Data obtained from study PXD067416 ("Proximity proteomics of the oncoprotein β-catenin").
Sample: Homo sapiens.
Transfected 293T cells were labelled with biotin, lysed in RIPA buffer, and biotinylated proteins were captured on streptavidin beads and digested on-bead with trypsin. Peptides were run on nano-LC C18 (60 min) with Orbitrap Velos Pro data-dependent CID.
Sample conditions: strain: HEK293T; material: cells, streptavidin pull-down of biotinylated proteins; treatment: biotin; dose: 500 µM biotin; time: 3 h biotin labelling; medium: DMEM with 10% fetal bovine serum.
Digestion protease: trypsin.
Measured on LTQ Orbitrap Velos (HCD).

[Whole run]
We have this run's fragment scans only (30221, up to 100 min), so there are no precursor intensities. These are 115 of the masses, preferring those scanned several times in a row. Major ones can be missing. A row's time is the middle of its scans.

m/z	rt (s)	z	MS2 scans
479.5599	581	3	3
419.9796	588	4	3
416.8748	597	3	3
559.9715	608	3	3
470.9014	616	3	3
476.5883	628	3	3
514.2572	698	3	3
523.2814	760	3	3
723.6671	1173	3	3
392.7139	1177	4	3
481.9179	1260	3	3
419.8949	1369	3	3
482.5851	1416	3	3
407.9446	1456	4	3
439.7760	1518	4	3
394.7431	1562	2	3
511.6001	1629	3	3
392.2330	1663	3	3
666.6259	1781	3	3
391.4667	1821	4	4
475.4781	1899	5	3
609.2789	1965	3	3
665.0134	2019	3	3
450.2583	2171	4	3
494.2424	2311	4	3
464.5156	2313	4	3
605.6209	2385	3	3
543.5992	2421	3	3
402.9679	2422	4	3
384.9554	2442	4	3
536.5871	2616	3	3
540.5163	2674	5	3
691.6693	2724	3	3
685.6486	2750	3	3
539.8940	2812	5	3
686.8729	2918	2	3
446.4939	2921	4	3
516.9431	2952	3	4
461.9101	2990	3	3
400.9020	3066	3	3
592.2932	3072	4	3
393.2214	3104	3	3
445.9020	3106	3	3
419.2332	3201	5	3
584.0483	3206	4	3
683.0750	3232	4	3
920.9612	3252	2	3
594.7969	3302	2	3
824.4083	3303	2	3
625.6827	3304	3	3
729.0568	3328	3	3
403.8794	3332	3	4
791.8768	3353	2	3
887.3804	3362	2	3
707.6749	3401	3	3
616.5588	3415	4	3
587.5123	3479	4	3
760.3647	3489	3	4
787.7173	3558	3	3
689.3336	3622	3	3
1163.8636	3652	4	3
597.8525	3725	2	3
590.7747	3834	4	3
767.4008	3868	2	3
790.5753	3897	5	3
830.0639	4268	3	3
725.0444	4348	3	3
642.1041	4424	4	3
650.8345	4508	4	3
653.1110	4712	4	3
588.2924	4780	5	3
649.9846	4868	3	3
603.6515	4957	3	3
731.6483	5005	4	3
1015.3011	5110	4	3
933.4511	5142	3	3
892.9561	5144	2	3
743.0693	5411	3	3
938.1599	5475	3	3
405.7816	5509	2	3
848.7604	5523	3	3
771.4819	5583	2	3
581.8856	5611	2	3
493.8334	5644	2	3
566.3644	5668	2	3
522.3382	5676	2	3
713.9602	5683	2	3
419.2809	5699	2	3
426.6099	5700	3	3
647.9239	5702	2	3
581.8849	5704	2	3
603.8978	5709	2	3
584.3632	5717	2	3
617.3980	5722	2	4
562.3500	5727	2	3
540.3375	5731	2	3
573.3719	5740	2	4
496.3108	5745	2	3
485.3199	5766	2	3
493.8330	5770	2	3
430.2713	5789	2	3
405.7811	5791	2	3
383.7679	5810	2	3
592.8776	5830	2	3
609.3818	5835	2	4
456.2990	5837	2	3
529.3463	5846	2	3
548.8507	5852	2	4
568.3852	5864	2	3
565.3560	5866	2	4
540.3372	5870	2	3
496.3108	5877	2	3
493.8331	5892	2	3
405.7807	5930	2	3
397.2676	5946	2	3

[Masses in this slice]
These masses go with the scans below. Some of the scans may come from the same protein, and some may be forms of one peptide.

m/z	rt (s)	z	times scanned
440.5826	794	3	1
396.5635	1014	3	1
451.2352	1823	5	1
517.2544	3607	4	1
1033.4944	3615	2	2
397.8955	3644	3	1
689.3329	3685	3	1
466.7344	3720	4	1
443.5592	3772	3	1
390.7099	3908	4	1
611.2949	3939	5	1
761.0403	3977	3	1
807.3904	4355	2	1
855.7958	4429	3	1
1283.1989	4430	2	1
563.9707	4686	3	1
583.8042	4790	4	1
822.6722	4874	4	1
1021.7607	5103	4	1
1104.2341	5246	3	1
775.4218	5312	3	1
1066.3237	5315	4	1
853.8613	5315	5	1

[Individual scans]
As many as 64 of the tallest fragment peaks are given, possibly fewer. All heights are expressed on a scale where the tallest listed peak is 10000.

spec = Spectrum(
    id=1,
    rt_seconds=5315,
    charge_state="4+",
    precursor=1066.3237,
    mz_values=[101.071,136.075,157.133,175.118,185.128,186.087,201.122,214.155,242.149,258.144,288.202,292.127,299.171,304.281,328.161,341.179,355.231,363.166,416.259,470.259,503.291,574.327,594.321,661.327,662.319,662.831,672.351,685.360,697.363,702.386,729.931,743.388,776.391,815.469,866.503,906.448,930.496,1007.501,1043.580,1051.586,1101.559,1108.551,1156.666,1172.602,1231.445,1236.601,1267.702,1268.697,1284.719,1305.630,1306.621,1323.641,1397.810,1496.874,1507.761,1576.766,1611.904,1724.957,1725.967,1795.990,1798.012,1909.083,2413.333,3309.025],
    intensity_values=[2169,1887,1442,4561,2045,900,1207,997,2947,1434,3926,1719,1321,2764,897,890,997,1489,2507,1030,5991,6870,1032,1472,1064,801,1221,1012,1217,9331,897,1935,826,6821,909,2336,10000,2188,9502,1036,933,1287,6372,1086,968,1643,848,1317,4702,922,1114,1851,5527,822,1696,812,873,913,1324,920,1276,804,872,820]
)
First choice: ALEETKAYTTQSLASVAYQINALANNVLQLLDIQASQLR [very strong]
Protein: Abl interactor 1 (ABI1, Q8IZP0)
Explained peaks:
101.071 Q immonium
136.075 Y immonium
157.133 a2
175.118 y1
185.128 b2
186.087 int NA
201.122 int SL
214.155 int QI-CO
242.149 int QI
258.144 int ASV
288.202 y2
292.127 int YQ
299.171 int INA
328.161 int NNV
355.231 int LQL
363.166 int AYQ
416.259 y3
470.259 int QLLD
503.291 y4
574.327 y5
662.319 b12²⁺
672.351 b6
685.360 y6-NH3
702.386 y6
743.388 b7
815.469 y7
906.448 b8
930.496 y8
1007.501 b9
1043.580 y9
1108.551 b10
1156.666 y10
1236.601 b11
1267.702 y11-NH3
1268.697 y11-NH3 isotope
1284.719 y11
1305.630 b12-H2O
1306.621 b12-NH3
1323.641 b12
1397.810 y12
1496.874 y13
1507.761 b14
1576.766 b15-H2O
1724.957 y15
1725.967 y15 isotope
1795.990 y16
1909.083 y17

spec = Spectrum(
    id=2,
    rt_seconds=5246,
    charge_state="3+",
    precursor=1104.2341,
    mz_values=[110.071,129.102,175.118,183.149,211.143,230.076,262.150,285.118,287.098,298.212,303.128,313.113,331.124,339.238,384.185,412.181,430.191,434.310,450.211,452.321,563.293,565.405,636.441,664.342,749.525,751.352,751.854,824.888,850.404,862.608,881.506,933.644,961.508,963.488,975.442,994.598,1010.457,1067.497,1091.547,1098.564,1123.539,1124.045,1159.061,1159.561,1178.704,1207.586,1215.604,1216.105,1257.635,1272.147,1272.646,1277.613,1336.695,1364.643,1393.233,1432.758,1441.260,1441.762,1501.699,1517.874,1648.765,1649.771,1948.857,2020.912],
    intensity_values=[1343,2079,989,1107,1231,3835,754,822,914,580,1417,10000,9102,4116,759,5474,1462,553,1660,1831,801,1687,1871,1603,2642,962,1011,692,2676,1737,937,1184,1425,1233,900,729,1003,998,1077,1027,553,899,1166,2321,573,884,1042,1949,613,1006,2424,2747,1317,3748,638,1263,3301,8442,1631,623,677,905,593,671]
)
First choice: DNTVPLKLIALLANGEFHSGEQLGETLGMSR [strong]
Protein: Bifunctional ligase/repressor BirA (birA, P06709, Escherichia coli), a common contaminant
Explained peaks:
110.071 H immonium
175.118 y1
183.149 int PL-CO
211.143 int PL
230.076 b2
262.150 y2
298.212 int LIA
303.128 a3
313.113 b3-H2O
331.124 b3
339.238 int PLK
412.181 b4-H2O
430.191 b4
450.211 y4
452.321 int PLKL
563.293 y5
565.405 int PLKLI
636.441 int PLKLIA
664.342 y6
751.352 y14²⁺
751.854 y14²⁺ isotope
824.888 y15²⁺
850.404 y8
881.506 b8
963.488 y9
994.598 b9
1010.457 y19²⁺
1091.547 y10
1098.564 p-NH3³⁺
1123.539 y21²⁺
1124.045 y21²⁺ isotope
1159.061 y22²⁺
1159.561 y22²⁺ isotope
1178.704 b11
1215.604 y23²⁺
1216.105 y23²⁺ isotope
1272.147 y24²⁺
1272.646 y24²⁺ isotope
1277.613 y12
1364.643 y13
1432.758 y27-NH3²⁺
1441.260 y27²⁺
1441.762 y27²⁺ isotope
1501.699 y14
1648.765 y15
1649.771 y15 isotope
1948.857 y18

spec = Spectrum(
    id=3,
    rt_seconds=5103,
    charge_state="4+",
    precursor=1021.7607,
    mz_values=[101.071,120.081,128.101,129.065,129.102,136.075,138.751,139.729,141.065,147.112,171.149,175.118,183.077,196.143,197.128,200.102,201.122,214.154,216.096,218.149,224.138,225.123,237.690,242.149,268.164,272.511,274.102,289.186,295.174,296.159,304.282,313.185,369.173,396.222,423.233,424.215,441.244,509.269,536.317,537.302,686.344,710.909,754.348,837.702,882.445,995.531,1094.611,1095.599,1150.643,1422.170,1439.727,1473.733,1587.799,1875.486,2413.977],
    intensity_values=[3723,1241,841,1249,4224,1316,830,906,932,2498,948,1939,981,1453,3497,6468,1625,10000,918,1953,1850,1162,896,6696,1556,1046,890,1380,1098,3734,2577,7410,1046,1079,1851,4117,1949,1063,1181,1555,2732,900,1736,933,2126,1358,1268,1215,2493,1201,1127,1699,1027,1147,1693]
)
First choice: QLAQIDGTLSTIEFQREALENANTN[+0.9840]TEVLKNMGYAAK picked at isotope +1 [very weak] or QLAQIDGTLSTIEFQREALENANTNTEVLKNMGYAAK picked at isotope +2 [very weak] or QLAQIDGTLSTIEFQREALEN[+0.9840]ANTNTEVLKNMGYAAK picked at isotope +1 [very weak] or QLAQIDGTLSTIEFQREALENAN[+0.9840]TNTEVLKNMGYAAK picked at isotope +1 [very weak]
The extra dalton could be deamidation or an isotope peak.
Protein: Charged multivesicular body protein 4b (CHMP4B, Q9H444)
Explained peaks (top candidate):
101.071 a1
120.081 F immonium
129.102 y1-H2O
136.075 Y immonium
147.112 y1
200.102 int AQ
201.122 y2-NH3
214.154 a2
216.096 int NT
218.149 y2
224.138 b2-H2O
225.123 b2-NH3
242.149 b2
274.102 int DGT
289.186 y3
295.174 b3-H2O
296.159 b3-NH3
313.185 b3
423.233 b4-H2O
424.215 b4-NH3
441.244 b4
509.269 y5
536.317 b5-H2O
537.302 b5-NH3
754.348 y7
882.445 y8
995.531 y9
1422.170 b26-NH3²⁺
1439.727 y13

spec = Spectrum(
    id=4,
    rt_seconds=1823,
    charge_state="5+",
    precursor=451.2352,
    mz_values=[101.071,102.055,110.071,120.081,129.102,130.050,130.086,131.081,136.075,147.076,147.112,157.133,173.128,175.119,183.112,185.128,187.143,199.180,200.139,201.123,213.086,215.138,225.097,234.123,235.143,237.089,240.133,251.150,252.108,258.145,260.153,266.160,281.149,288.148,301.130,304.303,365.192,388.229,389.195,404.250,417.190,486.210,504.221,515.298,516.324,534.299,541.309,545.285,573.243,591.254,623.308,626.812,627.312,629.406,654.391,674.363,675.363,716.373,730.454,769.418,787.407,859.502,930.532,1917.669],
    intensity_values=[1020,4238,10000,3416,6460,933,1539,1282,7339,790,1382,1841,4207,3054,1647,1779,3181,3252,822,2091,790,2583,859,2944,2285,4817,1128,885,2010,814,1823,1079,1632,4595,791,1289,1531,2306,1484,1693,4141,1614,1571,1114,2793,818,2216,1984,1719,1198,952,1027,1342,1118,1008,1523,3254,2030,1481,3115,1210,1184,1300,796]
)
First choice: RMESSINHISQTVDIHKEK [very strong]
Protein: Abl interactor 1 (ABI1, Q8IZP0) (or a close relative)
Explained peaks:
101.071 Q immonium
102.055 E immonium
110.071 H immonium
129.102 y1-H2O
130.086 y1-NH3
147.112 y1
258.145 y2-H2O
260.153 a2
288.148 b2
365.192 int INH
389.195 a3
404.250 y3
417.190 b3
486.210 b4-H2O
504.221 b4
541.309 y4
573.243 b5-H2O
591.254 b5
654.391 y5
769.418 y6
Probably mixed in: LNFSHGTHEYHAETIKNVR (5+), giving y1 175.119, y3 388.229, y4 516.324, y5 629.406, y6 730.454, y7 859.502, y8 930.532

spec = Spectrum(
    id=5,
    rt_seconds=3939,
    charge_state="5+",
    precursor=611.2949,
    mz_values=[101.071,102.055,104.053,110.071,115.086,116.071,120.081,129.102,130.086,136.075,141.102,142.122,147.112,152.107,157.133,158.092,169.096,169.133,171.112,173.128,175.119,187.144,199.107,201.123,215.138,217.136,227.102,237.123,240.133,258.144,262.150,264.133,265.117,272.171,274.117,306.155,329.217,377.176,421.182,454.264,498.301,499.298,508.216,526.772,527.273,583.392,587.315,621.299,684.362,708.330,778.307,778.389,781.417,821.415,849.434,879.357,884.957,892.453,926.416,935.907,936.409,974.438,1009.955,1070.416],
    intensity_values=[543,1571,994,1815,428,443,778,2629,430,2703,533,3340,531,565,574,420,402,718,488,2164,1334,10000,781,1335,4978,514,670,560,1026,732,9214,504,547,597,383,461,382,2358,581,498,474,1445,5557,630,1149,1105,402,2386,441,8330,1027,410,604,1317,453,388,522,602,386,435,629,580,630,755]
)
First choice: ITPAHDQNDYEVGQRHGLEAISIMDSR [strong]
Protein: Valine--tRNA ligase (VARS1, P26640)
Explained peaks:
101.071 Q immonium
102.055 E immonium
104.053 M immonium
110.071 H immonium
136.075 Y immonium
141.102 int PA-CO
158.092 y1-NH3
169.096 int PA
171.112 int GL
173.128 int IS-CO
175.119 y1
187.144 a2
199.107 int TP
201.123 int IS
215.138 b2
262.150 y2
306.155 int PAH
377.176 y3
421.182 int PAHD
508.216 y4
621.299 y5
708.330 y6
821.415 y7
884.957 y16²⁺
892.453 y8
974.438 b9-H2O

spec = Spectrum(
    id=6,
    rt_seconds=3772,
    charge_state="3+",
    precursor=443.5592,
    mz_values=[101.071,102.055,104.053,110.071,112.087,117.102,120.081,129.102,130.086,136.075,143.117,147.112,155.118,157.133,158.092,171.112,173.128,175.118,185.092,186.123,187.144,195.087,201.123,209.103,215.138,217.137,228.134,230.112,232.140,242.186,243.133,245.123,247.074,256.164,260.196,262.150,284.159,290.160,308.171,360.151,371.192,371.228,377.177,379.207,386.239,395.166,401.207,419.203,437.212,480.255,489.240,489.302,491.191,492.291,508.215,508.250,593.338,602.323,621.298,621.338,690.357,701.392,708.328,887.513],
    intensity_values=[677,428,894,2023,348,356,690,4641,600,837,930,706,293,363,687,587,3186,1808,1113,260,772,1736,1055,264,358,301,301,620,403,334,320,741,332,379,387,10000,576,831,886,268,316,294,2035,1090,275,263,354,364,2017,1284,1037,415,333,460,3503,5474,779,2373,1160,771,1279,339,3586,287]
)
Against scan 5, this peptide measures about 1723.78 Da lighter. The peaks in common include that scan's y1, y2, y3, y4, y5 and y6.
First choice: HGLEAISIMDSR [very strong]
Protein: Valine--tRNA ligase (VARS1, P26640)
Explained peaks:
102.055 E immonium
104.053 M immonium
110.071 H immonium
112.087 R-NH3 immonium
143.117 int GL-CO
158.092 y1-NH3
171.112 int GL
173.128 int IS-CO
175.118 y1
195.087 b2
201.123 int IS
215.138 int LE-CO
243.133 int LE
245.123 y2-NH3
247.074 int MD
262.150 y2
290.160 b3-H2O
308.171 b3
360.151 y3-NH3
371.192 int GLEA
377.177 y3
419.203 b4-H2O
437.212 b4
480.255 a5
491.191 y4-NH3
508.215 y4
508.250 b5
593.338 a6
621.298 y5
621.338 b6
690.357 b7-H2O
708.328 y6

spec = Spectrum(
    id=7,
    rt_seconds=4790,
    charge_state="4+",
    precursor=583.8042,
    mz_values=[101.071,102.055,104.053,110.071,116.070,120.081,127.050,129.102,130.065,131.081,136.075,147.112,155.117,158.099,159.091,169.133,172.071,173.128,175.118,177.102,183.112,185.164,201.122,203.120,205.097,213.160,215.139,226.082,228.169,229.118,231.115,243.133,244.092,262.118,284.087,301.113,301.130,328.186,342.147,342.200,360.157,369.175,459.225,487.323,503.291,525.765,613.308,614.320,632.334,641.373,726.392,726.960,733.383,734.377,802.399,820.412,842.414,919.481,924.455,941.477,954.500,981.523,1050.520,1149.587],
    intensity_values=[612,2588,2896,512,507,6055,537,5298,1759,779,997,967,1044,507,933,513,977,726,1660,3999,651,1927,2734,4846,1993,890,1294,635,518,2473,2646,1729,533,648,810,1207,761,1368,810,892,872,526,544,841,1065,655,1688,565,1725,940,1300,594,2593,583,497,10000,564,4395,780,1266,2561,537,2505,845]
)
First choice: VKNWLGNEIEVMVSTEEAKR [very strong]
Protein: Chromosome-associated kinesin KIF4A (KIF4A, O95239)
Explained peaks:
102.055 E immonium
104.053 M immonium
159.091 W immonium
175.118 y1
228.169 b2
301.113 int GNE
342.147 int EVM-H2O
342.200 int IEV
360.157 int EVM
459.225 int EVMV
503.291 y4
525.765 y9²⁺
614.320 y5-H2O
632.334 y5
641.373 b5
733.383 y6
802.399 y7-H2O
820.412 y7
842.414 b15-NH3²⁺
919.481 y8
924.455 b8-NH3
941.477 b8
1050.520 y9
1149.587 y10

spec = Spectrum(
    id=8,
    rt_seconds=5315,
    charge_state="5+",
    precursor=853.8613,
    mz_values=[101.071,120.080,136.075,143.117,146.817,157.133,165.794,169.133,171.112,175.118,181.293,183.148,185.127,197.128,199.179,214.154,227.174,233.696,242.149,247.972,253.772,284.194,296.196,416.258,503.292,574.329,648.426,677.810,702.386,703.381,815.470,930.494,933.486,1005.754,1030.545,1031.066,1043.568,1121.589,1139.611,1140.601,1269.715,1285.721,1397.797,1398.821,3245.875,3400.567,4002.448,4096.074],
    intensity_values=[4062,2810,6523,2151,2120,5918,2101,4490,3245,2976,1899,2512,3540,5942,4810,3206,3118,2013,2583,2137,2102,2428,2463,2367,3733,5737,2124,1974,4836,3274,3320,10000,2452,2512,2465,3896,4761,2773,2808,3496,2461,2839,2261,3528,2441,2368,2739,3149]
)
First choice: ALEETKAYTTQSLASVAYQINALANNVLQLLDIQASQLR picked at isotope +3 [weak] or ALEETKAYTTQSLASVAYQIN[+0.9840]ALANNVLQLLDIQASQLR picked at isotope +2 [very weak] or ALEETKAYTTQSLASVAYQINALAN[+0.9840]NVLQLLDIQASQLR picked at isotope +2 [very weak] or ALEETKAYTTQSLASVAYQINALANN[+0.9840]VLQLLDIQASQLR picked at isotope +2 [very weak]
The extra dalton could be deamidation or an isotope peak.
Protein: Abl interactor 1 (ABI1, Q8IZP0)
Explained peaks (top candidate):
101.071 Q immonium
136.075 Y immonium
157.133 a2
175.118 y1
185.127 b2
416.258 y3
503.292 y4
574.329 y5
702.386 y6
815.470 y7
930.494 y8
1043.568 y9
1397.797 y12

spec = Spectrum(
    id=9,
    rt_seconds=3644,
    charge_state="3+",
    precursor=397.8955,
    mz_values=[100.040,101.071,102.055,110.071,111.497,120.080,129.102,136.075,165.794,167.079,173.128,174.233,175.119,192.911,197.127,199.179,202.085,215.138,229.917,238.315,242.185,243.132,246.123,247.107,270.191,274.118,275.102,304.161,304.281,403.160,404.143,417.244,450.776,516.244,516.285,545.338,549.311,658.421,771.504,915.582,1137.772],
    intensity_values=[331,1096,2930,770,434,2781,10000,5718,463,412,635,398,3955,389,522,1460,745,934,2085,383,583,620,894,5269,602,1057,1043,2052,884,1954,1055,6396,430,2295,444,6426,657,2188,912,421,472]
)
First choice: QYELLKLER [very strong]
Protein: Chromosome-associated kinesin KIF4A (KIF4A, O95239) (or a close relative)
Explained peaks:
101.071 a1
102.055 E immonium
136.075 Y immonium
175.119 y1
215.138 int EL-CO
242.185 int LK
243.132 int EL
274.118 b2-H2O
275.102 b2-NH3
304.161 y2
403.160 b3-H2O
404.143 b3-NH3
417.244 y3
450.776 y7²⁺
516.244 b4-H2O
545.338 y4
658.421 y5
771.504 y6

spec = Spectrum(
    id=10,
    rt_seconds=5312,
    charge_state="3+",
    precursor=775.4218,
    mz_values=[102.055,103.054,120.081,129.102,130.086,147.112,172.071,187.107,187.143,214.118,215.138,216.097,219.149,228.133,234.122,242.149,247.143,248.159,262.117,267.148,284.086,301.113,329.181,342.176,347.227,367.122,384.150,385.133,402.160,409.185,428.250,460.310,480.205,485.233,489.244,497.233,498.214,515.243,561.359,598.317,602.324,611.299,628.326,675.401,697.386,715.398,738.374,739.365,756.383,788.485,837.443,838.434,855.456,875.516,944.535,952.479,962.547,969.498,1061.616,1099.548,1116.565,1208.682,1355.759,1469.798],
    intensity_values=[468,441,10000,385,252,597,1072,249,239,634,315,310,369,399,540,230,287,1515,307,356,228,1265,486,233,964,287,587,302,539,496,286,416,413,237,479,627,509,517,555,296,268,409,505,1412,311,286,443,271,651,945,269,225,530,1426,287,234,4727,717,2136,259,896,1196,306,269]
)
First choice: NGETLLGAVNFFVSSINTLVTK [very strong]
Protein: Arfaptin-2 (ARFIP2, P53365)
Explained peaks:
102.055 E immonium
120.081 F immonium
129.102 y1-H2O
130.086 y1-NH3
147.112 y1
172.071 b2
187.107 int VS
187.143 int TL-CO
214.118 int VN
215.138 int TL
216.097 int NT
219.149 int FV-CO
228.133 int IN
234.122 int NF-CO
242.149 int LGA
247.143 int FV
248.159 y2
262.117 int NF
284.086 b3-NH3
301.113 b3
329.181 int INT
342.176 int GAVN
347.227 y3
384.150 b4-H2O
385.133 b4-NH3
402.160 b4
409.185 int NFF
428.250 int NTLV
460.310 y4
497.233 b5-H2O
498.214 b5-NH3
515.243 b5
561.359 y5
611.299 b6-NH3
628.326 b6
675.401 y6
738.374 b8-H2O
739.365 b8-NH3
756.383 b8
788.485 y7
837.443 b9-H2O
838.434 b9-NH3
855.456 b9
875.516 y8
944.535 y9-H2O
962.547 y9
969.498 b10
1061.616 y10
1116.565 b11
1208.682 y11
1355.759 y12
1469.798 y13

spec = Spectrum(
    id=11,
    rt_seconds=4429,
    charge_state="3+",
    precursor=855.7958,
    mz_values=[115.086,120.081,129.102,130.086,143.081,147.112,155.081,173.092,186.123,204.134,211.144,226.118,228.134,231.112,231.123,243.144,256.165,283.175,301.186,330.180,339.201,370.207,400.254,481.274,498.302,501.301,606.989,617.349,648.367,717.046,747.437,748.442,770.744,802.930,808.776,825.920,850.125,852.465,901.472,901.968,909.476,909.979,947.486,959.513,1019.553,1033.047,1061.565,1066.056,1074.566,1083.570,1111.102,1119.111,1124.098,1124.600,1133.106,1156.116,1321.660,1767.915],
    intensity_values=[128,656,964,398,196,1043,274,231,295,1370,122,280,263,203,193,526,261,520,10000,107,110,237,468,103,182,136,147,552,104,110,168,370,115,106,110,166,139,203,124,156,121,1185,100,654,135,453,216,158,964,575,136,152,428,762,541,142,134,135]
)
First choice: AAINKHIQTLRDWGVDVFTVPGK [strong]
Protein: Bifunctional ligase/repressor BirA (birA, P06709, Escherichia coli), a common contaminant
Explained peaks:
115.086 a2
120.081 F immonium
129.102 y1-H2O
130.086 y1-NH3
143.081 b2
147.112 y1
155.081 int PG
186.123 y2-H2O
204.134 y2
228.134 int IN
243.144 int NK
256.165 b3
283.175 y3-H2O
301.186 y3
370.207 b4
400.254 y4
481.274 y9²⁺
498.302 b5
501.301 y5
617.349 b6-H2O
648.367 y6
747.437 y7
748.442 b7
770.744 y20³⁺
802.930 b14²⁺
850.125 p-NH3³⁺
852.465 b15²⁺
901.472 b16-NH3²⁺
901.968 b16-NH3²⁺ isotope
909.476 y16²⁺
909.979 b16²⁺
959.513 b17²⁺
1033.047 b18²⁺
1074.566 b19-H2O²⁺
1083.570 b19²⁺
1124.098 b20-H2O²⁺
1124.600 b20-NH3²⁺
1133.106 b20²⁺

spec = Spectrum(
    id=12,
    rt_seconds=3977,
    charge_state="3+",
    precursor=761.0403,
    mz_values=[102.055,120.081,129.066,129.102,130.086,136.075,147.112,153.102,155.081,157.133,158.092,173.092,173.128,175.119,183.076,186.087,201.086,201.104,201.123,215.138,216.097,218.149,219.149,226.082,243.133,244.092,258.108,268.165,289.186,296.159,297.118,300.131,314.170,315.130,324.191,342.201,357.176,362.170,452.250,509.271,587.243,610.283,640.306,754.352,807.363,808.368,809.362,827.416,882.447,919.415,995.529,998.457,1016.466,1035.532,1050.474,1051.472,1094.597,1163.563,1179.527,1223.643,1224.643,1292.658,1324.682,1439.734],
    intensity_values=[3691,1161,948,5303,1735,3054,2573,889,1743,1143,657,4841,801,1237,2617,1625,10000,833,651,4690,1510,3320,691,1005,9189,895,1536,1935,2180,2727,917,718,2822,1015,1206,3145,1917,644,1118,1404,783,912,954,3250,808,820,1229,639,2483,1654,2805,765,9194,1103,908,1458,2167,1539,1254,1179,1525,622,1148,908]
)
First choice: EALENANTNTEVLKNMGYAAK [very strong]
Protein: Charged multivesicular body protein 4b (CHMP4B, Q9H444)
Explained peaks:
102.055 a1
129.102 y1-H2O
130.086 y1-NH3
136.075 Y immonium
147.112 y1
158.092 int NA-CO
173.092 a2
183.076 b2-H2O
186.087 int NA
201.086 b2
201.123 y2-NH3
215.138 int LE-CO
216.097 int NT
218.149 y2
226.082 int EN-H2O
243.133 int LE
244.092 int EN
289.186 y3
296.159 b3-H2O
297.118 int ENA-H2O
300.131 int NAN
314.170 b3
315.130 int ENA
324.191 int EVL-H2O
342.201 int EVL
357.176 int LEN
452.250 y4
509.271 y5
610.283 b6-H2O
640.306 y6
754.352 y7
827.416 y15²⁺
882.447 y8
995.529 y9
1094.597 y10
1223.643 y11
1224.643 y11 isotope
1324.682 y12

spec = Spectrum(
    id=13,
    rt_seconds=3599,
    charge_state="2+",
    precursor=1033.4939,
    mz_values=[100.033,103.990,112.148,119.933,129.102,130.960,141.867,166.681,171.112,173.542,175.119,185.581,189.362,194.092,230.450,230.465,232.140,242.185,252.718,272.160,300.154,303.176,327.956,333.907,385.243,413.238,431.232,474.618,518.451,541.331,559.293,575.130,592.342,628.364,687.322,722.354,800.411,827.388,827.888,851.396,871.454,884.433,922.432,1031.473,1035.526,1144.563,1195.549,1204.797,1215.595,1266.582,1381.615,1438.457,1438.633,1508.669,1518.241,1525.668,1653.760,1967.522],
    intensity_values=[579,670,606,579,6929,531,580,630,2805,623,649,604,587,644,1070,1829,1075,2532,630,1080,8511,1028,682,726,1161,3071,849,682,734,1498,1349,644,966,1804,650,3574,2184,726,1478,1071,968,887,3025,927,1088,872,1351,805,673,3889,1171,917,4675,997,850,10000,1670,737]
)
First choice: IGELKSGDAC[+57.0215]IAEYQQAGR [strong]
Protein: Bifunctional ligase/repressor BirA (birA, P06709, Escherichia coli), a common contaminant
Explained peaks:
171.112 b2
175.119 y1
232.140 y2
242.185 int LK
272.160 a3
300.154 b3
303.176 y3
385.243 a4
413.238 b4
431.232 y4
541.331 b5
559.293 y5
628.364 b6
722.354 y6
800.411 b8
827.388 y15²⁺
851.396 y7
871.454 b9
922.432 y8
1031.473 b10
1035.526 y9
1144.563 b11
1195.549 y10
1215.595 b12
1266.582 y11
1381.615 y12
1438.633 y13
1525.668 y14
1653.760 y15

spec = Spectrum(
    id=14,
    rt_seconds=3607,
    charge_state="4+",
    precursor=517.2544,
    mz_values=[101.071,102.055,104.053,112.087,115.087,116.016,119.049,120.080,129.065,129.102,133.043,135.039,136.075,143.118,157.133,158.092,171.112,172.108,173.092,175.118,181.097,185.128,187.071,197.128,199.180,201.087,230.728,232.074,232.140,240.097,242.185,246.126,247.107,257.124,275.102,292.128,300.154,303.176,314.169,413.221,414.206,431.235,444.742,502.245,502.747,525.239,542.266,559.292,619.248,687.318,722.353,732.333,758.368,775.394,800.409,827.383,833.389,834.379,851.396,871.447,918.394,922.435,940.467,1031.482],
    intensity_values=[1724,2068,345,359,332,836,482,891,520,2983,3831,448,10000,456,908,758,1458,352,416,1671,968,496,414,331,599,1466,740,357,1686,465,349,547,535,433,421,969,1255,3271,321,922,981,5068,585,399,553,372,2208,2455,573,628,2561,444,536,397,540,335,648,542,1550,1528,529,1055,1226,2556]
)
Same neutral mass as scan 13, in a different charge state and at about the same time. Recurring here: scan 13's y2, y3, y4, y5, y6, y7, y8 and y15²⁺.
First choice: IGELKSGDAC[+57.0215]IAEYQQAGR [very strong]
Protein: Bifunctional ligase/repressor BirA (birA, P06709, Escherichia coli), a common contaminant
Explained peaks:
101.071 Q immonium
102.055 E immonium
112.087 R-NH3 immonium
129.065 int AG
133.043 C(cam) immonium
136.075 Y immonium
143.118 a2
157.133 int IA-CO
158.092 y1-NH3
171.112 b2
173.092 int AE-CO
175.118 y1
185.128 int IA
187.071 int GE
201.087 int AE
232.074 int AC[+57.0215]
232.140 y2
242.185 int LK
257.124 int QQ
292.128 int YQ
300.154 b3
303.176 y3
314.169 int IAE
413.221 y4-H2O
414.206 y4-NH3
431.235 y4
542.266 y5-NH3
559.292 y5
722.353 y6
800.409 b8
827.383 y15²⁺
833.389 y7-H2O
851.396 y7
871.447 b9
922.435 y8
1031.482 b10

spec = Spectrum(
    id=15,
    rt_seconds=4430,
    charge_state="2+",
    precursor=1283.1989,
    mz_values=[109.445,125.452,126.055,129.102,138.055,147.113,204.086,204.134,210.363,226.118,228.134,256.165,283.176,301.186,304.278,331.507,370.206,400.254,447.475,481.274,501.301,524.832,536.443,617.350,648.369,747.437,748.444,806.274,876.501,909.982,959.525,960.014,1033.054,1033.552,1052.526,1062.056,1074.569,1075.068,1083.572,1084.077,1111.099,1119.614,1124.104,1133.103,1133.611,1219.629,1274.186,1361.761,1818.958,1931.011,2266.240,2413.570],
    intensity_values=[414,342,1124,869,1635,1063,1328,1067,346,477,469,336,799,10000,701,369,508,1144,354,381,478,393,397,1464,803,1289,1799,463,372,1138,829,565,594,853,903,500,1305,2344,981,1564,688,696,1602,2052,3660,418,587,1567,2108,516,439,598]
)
Same neutral mass as scan 11, at another charge and at about the same time. Shared peaks include scan 11's b20²⁺, y1, y2, y3, y4, y5, y6 and y7.
First choice: AAINKHIQTLRDWGVDVFTVPGK [very strong]
Protein: Bifunctional ligase/repressor BirA (birA, P06709, Escherichia coli), a common contaminant
Explained peaks:
129.102 y1-H2O
147.113 y1
204.134 y2
228.134 int IN
256.165 b3
283.176 y3-H2O
301.186 y3
370.206 b4
400.254 y4
481.274 b5-NH3
501.301 y5
617.350 b6-H2O
648.369 y6
747.437 y7
748.444 b7
876.501 b8
909.982 b16²⁺
1033.054 b18²⁺
1033.552 b18²⁺ isotope
1074.569 b19-H2O²⁺
1075.068 b19-NH3²⁺
1083.572 b19²⁺
1084.077 b19²⁺ isotope
1124.104 b20-H2O²⁺
1133.103 b20²⁺
1133.611 b20²⁺ isotope
1274.186 p-H2O²⁺
1361.761 b12
1818.958 b16

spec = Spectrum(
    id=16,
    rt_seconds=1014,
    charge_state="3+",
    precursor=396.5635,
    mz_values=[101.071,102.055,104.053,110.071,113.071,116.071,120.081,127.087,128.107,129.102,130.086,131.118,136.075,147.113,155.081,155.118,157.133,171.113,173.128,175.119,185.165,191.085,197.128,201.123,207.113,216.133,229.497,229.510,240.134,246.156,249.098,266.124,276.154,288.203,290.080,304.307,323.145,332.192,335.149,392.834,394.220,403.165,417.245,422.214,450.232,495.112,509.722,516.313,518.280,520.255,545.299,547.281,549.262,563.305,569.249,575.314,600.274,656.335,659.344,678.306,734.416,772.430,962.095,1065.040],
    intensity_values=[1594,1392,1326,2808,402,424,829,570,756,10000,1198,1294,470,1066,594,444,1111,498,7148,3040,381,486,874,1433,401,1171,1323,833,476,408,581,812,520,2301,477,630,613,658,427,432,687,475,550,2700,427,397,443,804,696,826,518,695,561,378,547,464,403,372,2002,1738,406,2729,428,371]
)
First choice: TVSKLNQEIR [very strong]
Protein: Chromosome-associated kinesin KIF4A (KIF4A, O95239)
Explained peaks:
101.071 Q immonium
102.055 E immonium
173.128 a2
175.119 y1
201.123 b2
288.203 y2
417.245 y3
545.299 y4
659.344 y5
772.430 y6

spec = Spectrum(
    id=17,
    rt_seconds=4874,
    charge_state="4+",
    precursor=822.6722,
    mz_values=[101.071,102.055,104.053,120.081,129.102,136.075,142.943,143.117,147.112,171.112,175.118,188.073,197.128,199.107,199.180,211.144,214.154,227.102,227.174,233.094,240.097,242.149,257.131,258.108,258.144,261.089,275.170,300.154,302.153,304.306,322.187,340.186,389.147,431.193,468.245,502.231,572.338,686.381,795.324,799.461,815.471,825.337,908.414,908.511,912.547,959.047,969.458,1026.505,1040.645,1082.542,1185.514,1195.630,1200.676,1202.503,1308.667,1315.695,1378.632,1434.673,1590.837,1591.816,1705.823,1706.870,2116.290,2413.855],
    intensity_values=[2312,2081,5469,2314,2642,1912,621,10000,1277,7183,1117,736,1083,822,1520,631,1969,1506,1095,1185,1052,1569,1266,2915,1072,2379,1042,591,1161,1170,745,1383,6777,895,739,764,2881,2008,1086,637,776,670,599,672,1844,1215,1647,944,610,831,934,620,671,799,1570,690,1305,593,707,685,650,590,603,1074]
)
First choice: AVMEQIPEIQKDSLDQFDC[+57.0215]KLLNPSLQK [very strong]
Protein: Exportin-5 (XPO5, Q9HAV4)
Explained peaks:
101.071 Q immonium
102.055 E immonium
104.053 M immonium
120.081 F immonium
129.102 y1-H2O
143.117 a2
147.112 y1
171.112 b2
199.107 int PE-CO
199.180 int LL-CO
211.144 int IP
214.154 int QI-CO
227.102 int PE
227.174 int LL
233.094 int ME-CO
240.097 int EQ-H2O
242.149 int QI
258.108 int EQ
258.144 y2-NH3
261.089 int ME
275.170 y2
302.153 b3
340.186 int IPE
389.147 int MEQ
431.193 b4
468.245 int EQIP
502.231 int MEQI
572.338 y5
686.381 y6
799.461 y7
912.547 y8
1040.645 y9
1195.630 y20²⁺
1200.676 y10
1308.667 y22²⁺
1315.695 y11
1590.837 y13

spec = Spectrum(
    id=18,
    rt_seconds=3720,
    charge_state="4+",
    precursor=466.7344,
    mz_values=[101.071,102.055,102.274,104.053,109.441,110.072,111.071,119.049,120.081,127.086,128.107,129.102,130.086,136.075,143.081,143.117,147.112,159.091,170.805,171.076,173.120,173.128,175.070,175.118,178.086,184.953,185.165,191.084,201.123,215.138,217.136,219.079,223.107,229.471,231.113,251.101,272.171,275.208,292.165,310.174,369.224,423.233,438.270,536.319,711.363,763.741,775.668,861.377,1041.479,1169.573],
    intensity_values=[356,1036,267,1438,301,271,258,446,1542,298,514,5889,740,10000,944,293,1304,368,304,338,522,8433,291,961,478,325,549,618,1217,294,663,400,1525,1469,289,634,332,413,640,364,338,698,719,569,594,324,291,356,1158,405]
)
First choice: SLYSMIKNDTSGEYKK [strong]
Protein: Annexin A6 (ANXA6, P08133)
Explained peaks:
102.055 E immonium
104.053 M immonium
129.102 y1-H2O
130.086 y1-NH3
136.075 Y immonium
147.112 y1
173.128 a2
191.084 int SM-CO
201.123 b2
219.079 int SM
223.107 int YS-CO
251.101 int YS
275.208 y2
292.165 int YK
438.270 y3
711.363 y6
1041.479 y9
1169.573 y10

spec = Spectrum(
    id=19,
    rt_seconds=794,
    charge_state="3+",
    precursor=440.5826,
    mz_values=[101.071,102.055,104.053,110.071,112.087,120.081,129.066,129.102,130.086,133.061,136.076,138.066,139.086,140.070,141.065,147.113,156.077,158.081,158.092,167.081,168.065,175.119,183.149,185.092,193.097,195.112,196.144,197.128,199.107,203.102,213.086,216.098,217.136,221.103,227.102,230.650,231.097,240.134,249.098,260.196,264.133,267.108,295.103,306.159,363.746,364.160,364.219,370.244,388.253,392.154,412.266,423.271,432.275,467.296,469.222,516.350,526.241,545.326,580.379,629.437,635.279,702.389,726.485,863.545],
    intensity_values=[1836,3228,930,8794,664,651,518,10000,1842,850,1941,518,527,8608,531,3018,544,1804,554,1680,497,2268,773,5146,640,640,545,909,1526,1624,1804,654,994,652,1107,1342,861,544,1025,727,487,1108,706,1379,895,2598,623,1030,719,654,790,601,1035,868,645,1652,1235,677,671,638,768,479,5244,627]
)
First choice: ETPEHPLKQIK [very strong]
Protein: Cell cycle and apoptosis regulator protein 2 (CCAR2, Q8N163)
Explained peaks:
101.071 Q immonium
102.055 a1
110.071 H immonium
129.102 y1-H2O
130.086 y1-NH3
147.113 y1
203.102 a2
213.086 b2-H2O
231.097 b2
260.196 y2
363.746 y6²⁺
364.160 int PEH
370.244 y3-H2O
388.253 y3
432.275 y7²⁺
467.296 int PLKQ
516.350 y4
545.326 y9²⁺
580.379 int PLKQI
629.437 y5
702.389 int PEHPLK
726.485 y6
863.545 y7

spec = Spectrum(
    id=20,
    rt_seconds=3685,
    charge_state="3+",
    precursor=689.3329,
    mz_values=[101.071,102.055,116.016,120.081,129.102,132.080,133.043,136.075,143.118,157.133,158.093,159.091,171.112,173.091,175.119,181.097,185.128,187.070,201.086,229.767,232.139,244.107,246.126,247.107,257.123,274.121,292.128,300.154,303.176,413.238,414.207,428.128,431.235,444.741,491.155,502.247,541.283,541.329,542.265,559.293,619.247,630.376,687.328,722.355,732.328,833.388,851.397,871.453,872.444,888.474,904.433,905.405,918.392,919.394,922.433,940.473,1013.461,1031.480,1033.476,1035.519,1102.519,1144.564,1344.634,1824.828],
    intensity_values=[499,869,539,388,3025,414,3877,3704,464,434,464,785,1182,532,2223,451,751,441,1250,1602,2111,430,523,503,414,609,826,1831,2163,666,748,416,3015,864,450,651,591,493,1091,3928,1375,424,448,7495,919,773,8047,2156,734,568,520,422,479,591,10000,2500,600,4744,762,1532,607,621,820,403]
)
The same neutral mass as scan 13, at another charge. The peaks in common include scan 13's y2, y3, y4, y5, y6, y7, y8 and y9.
First choice: IGELKSGDAC[+57.0215]IAEYQQAGR [strong]
Protein: Bifunctional ligase/repressor BirA (birA, P06709, Escherichia coli), a common contaminant
Explained peaks:
101.071 Q immonium
102.055 E immonium
133.043 C(cam) immonium
136.075 Y immonium
143.118 a2
157.133 int IA-CO
158.093 y1-NH3
171.112 b2
173.091 int AE-CO
175.119 y1
185.128 int IA
187.070 int GE
201.086 int AE
232.139 y2
246.126 int C[+57.0215]I-CO
257.123 int QQ
274.121 int C[+57.0215]I
292.128 int YQ
300.154 b3
303.176 y3
413.238 b4
414.207 y4-NH3
431.235 y4
541.329 b5
542.265 y5-NH3
559.293 y5
722.355 y6
833.388 y7-H2O
851.397 y7
871.453 b9
905.405 y8-NH3
922.433 y8
1013.461 b10-H2O
1031.480 b10
1035.519 y9
1144.564 b11
1344.634 b13

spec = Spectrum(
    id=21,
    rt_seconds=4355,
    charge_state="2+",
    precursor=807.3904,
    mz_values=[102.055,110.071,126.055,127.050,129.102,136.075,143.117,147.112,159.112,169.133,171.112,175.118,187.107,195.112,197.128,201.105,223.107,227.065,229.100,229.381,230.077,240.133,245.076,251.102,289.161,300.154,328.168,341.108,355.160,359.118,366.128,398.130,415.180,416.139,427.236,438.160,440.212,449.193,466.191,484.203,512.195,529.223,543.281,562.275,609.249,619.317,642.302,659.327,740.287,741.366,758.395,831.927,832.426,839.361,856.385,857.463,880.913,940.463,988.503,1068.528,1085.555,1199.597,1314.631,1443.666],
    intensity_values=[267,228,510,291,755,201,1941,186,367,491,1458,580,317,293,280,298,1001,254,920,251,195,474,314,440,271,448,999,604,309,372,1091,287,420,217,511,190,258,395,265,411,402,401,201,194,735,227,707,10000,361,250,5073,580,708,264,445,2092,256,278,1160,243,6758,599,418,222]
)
First choice: GIEDNPMVVPLC[+57.0215]NR [very strong]
Protein: Valine--tRNA ligase (VARS1, P26640)
Explained peaks:
102.055 E immonium
143.117 a2
169.133 int VP-CO
171.112 b2
175.118 y1
197.128 int VP
201.105 int PM-CO
227.065 int ED-H2O
229.100 int PM
230.077 int DN
245.076 int ED
289.161 y2
300.154 b3
328.168 int PMV
341.108 int EDN-H2O
359.118 int EDN
415.180 b4
427.236 int PMVV
449.193 y3
512.195 b5-NH3
529.223 b5
543.281 y9²⁺
562.275 y4
609.249 b6-NH3
642.302 y5-NH3
659.327 y5
740.287 b7-NH3
741.366 y6-NH3
758.395 y6
839.361 b8-NH3
856.385 b8
857.463 y7
988.503 y8
1068.528 y9-NH3
1085.555 y9
1199.597 y10
1314.631 y11
1443.666 y12

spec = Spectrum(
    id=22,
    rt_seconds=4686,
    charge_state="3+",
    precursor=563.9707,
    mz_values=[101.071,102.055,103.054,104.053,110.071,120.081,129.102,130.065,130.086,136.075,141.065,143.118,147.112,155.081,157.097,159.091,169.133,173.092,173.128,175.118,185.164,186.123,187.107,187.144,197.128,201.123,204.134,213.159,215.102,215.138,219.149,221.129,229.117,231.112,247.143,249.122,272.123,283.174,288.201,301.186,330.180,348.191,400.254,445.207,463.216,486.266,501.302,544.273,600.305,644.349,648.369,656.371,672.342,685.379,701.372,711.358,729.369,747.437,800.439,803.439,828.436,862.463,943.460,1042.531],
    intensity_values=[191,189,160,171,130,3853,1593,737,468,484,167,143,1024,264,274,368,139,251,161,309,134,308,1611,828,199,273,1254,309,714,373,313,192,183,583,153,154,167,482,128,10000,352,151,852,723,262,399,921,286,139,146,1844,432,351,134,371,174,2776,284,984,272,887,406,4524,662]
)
Against scan 11, this peptide measures about 875.48 Da lighter. Shared peaks include scan 11's y1, y2, y3, y4, y5, y6 and y7.
First choice: TLRDWGVDVFTVPGK [very strong]
Protein: Bifunctional ligase/repressor BirA (birA, P06709, Escherichia coli), a common contaminant
Explained peaks:
120.081 F immonium
129.102 y1-H2O
130.086 y1-NH3
147.112 y1
155.081 int PG
157.097 int GV
159.091 W immonium
173.128 int TV-CO
186.123 b3²⁺
187.107 y2-NH3
187.144 a2
197.128 b2-H2O
201.123 int TV
204.134 y2
215.102 int VD
215.138 b2
219.149 int VF-CO
221.129 int FT-CO
231.112 int FT-H2O
247.143 int VF
249.122 int FT
272.123 int GVD
283.174 y3-H2O
301.186 y3
330.180 int VFT-H2O
348.191 int VFT
400.254 y4
463.216 int DVFT
486.266 b4
501.302 y5
644.349 a5
648.369 y6
672.342 b5
701.372 a6
711.358 b6-H2O
729.369 b6
747.437 y7
800.439 a7
828.436 b7
862.463 y8
943.460 b8
1042.531 b9

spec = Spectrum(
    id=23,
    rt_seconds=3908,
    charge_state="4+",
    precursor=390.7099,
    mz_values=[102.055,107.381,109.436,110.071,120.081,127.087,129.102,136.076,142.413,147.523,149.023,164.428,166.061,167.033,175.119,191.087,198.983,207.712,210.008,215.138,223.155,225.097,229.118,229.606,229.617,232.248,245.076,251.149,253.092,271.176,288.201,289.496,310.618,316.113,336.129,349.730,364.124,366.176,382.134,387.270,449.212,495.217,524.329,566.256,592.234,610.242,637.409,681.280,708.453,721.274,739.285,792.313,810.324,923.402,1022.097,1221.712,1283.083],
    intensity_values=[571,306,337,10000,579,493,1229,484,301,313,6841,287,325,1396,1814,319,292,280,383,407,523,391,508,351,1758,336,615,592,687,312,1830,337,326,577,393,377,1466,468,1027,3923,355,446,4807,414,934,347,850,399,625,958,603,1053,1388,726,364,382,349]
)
First choice: IEDHLDEAIHVLR [very strong]
Protein: Transcription factor E2-alpha (TCF3, P15923)
Explained peaks:
102.055 E immonium
110.071 H immonium
175.119 y1
215.138 a2
223.155 int HL-CO
225.097 int DH-CO
229.118 int LD
245.076 int ED
251.149 int HL
253.092 int DH
271.176 y2-NH3
288.201 y2
316.113 int DEA
364.124 int EDH-H2O
366.176 int DHL
382.134 int EDH
387.270 y3
495.217 b4
524.329 y4
637.409 y5
708.453 y6
923.402 b8

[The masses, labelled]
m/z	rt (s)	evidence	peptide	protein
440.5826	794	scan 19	ETPEHPLKQIK	CCAR2
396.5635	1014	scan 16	TVSKLNQEIR	KIF4A
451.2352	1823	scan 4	RMESSINHISQTVDIHKEK	ABI1 (or a close relative)
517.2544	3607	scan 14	IGELKSGDAC[+57.0215]IAEYQQAGR	birA of Escherichia coli, a contaminant
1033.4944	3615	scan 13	IGELKSGDAC[+57.0215]IAEYQQAGR	birA of Escherichia coli, a contaminant
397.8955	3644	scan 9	QYELLKLER	KIF4A (or a close relative)
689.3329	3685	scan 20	IGELKSGDAC[+57.0215]IAEYQQAGR	birA of Escherichia coli, a contaminant
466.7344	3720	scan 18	SLYSMIKNDTSGEYKK	ANXA6
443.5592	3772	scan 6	HGLEAISIMDSR	VARS1
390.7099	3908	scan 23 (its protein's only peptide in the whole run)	IEDHLDEAIHVLR	TCF3 (rests on one peptide)
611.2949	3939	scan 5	ITPAHDQNDYEVGQRHGLEAISIMDSR	VARS1
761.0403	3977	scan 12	EALENANTNTEVLKNMGYAAK	CHMP4B
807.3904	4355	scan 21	GIEDNPMVVPLC[+57.0215]NR	VARS1
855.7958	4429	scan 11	AAINKHIQTLRDWGVDVFTVPGK	birA of Escherichia coli, a contaminant
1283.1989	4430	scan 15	AAINKHIQTLRDWGVDVFTVPGK	birA of Escherichia coli, a contaminant
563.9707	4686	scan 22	TLRDWGVDVFTVPGK	birA of Escherichia coli, a contaminant
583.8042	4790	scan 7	VKNWLGNEIEVMVSTEEAKR	KIF4A
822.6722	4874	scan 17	AVMEQIPEIQKDSLDQFDC[+57.0215]KLLNPSLQK	XPO5
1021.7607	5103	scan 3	QLAQIDGTLSTIEFQREALENANTN[+0.9840]TEVLKNMGYAAK picked at isotope +1 (uncertain)	CHMP4B
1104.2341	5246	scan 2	DNTVPLKLIALLANGEFHSGEQLGETLGMSR	birA of Escherichia coli, a contaminant
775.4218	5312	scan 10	NGETLLGAVNFFVSSINTLVTK	ARFIP2
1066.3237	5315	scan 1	ALEETKAYTTQSLASVAYQINALANNVLQLLDIQASQLR	ABI1
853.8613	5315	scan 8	ALEETKAYTTQSLASVAYQINALANNVLQLLDIQASQLR picked at isotope +3 (uncertain)	ABI1

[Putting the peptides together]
- Scans 1, 4 and 8: 2 peptides of Abl interactor 1 (ABI1, Q8IZP0). These scans cover residues 46-103 of its 508 residues. 1 of the peptides could also come from a close relative.
- Scans 2, 11, 13, 14, 15, 20 and 22: 4 peptides of Bifunctional ligase/repressor BirA (birA, P06709, Escherichia coli), a common contaminant. These scans cover residues 3-56 and 98-116 of its 321 residues.
- Scans 3 and 12: 2 peptides of Charged multivesicular body protein 4b (CHMP4B, Q9H444). These scans cover residues 78-114 of its 224 residues.
- Scans 5, 6 and 21: 3 peptides of Valine--tRNA ligase (VARS1, P26640). These scans cover residues 592-618 and 652-665 of its 1264 residues.
- Scans 7, 9 and 16: 3 peptides of Chromosome-associated kinesin KIF4A (KIF4A, O95239). These scans cover residues 632-641, 683-691 and 743-762 of its 1232 residues. 1 of the peptides could also come from a close relative.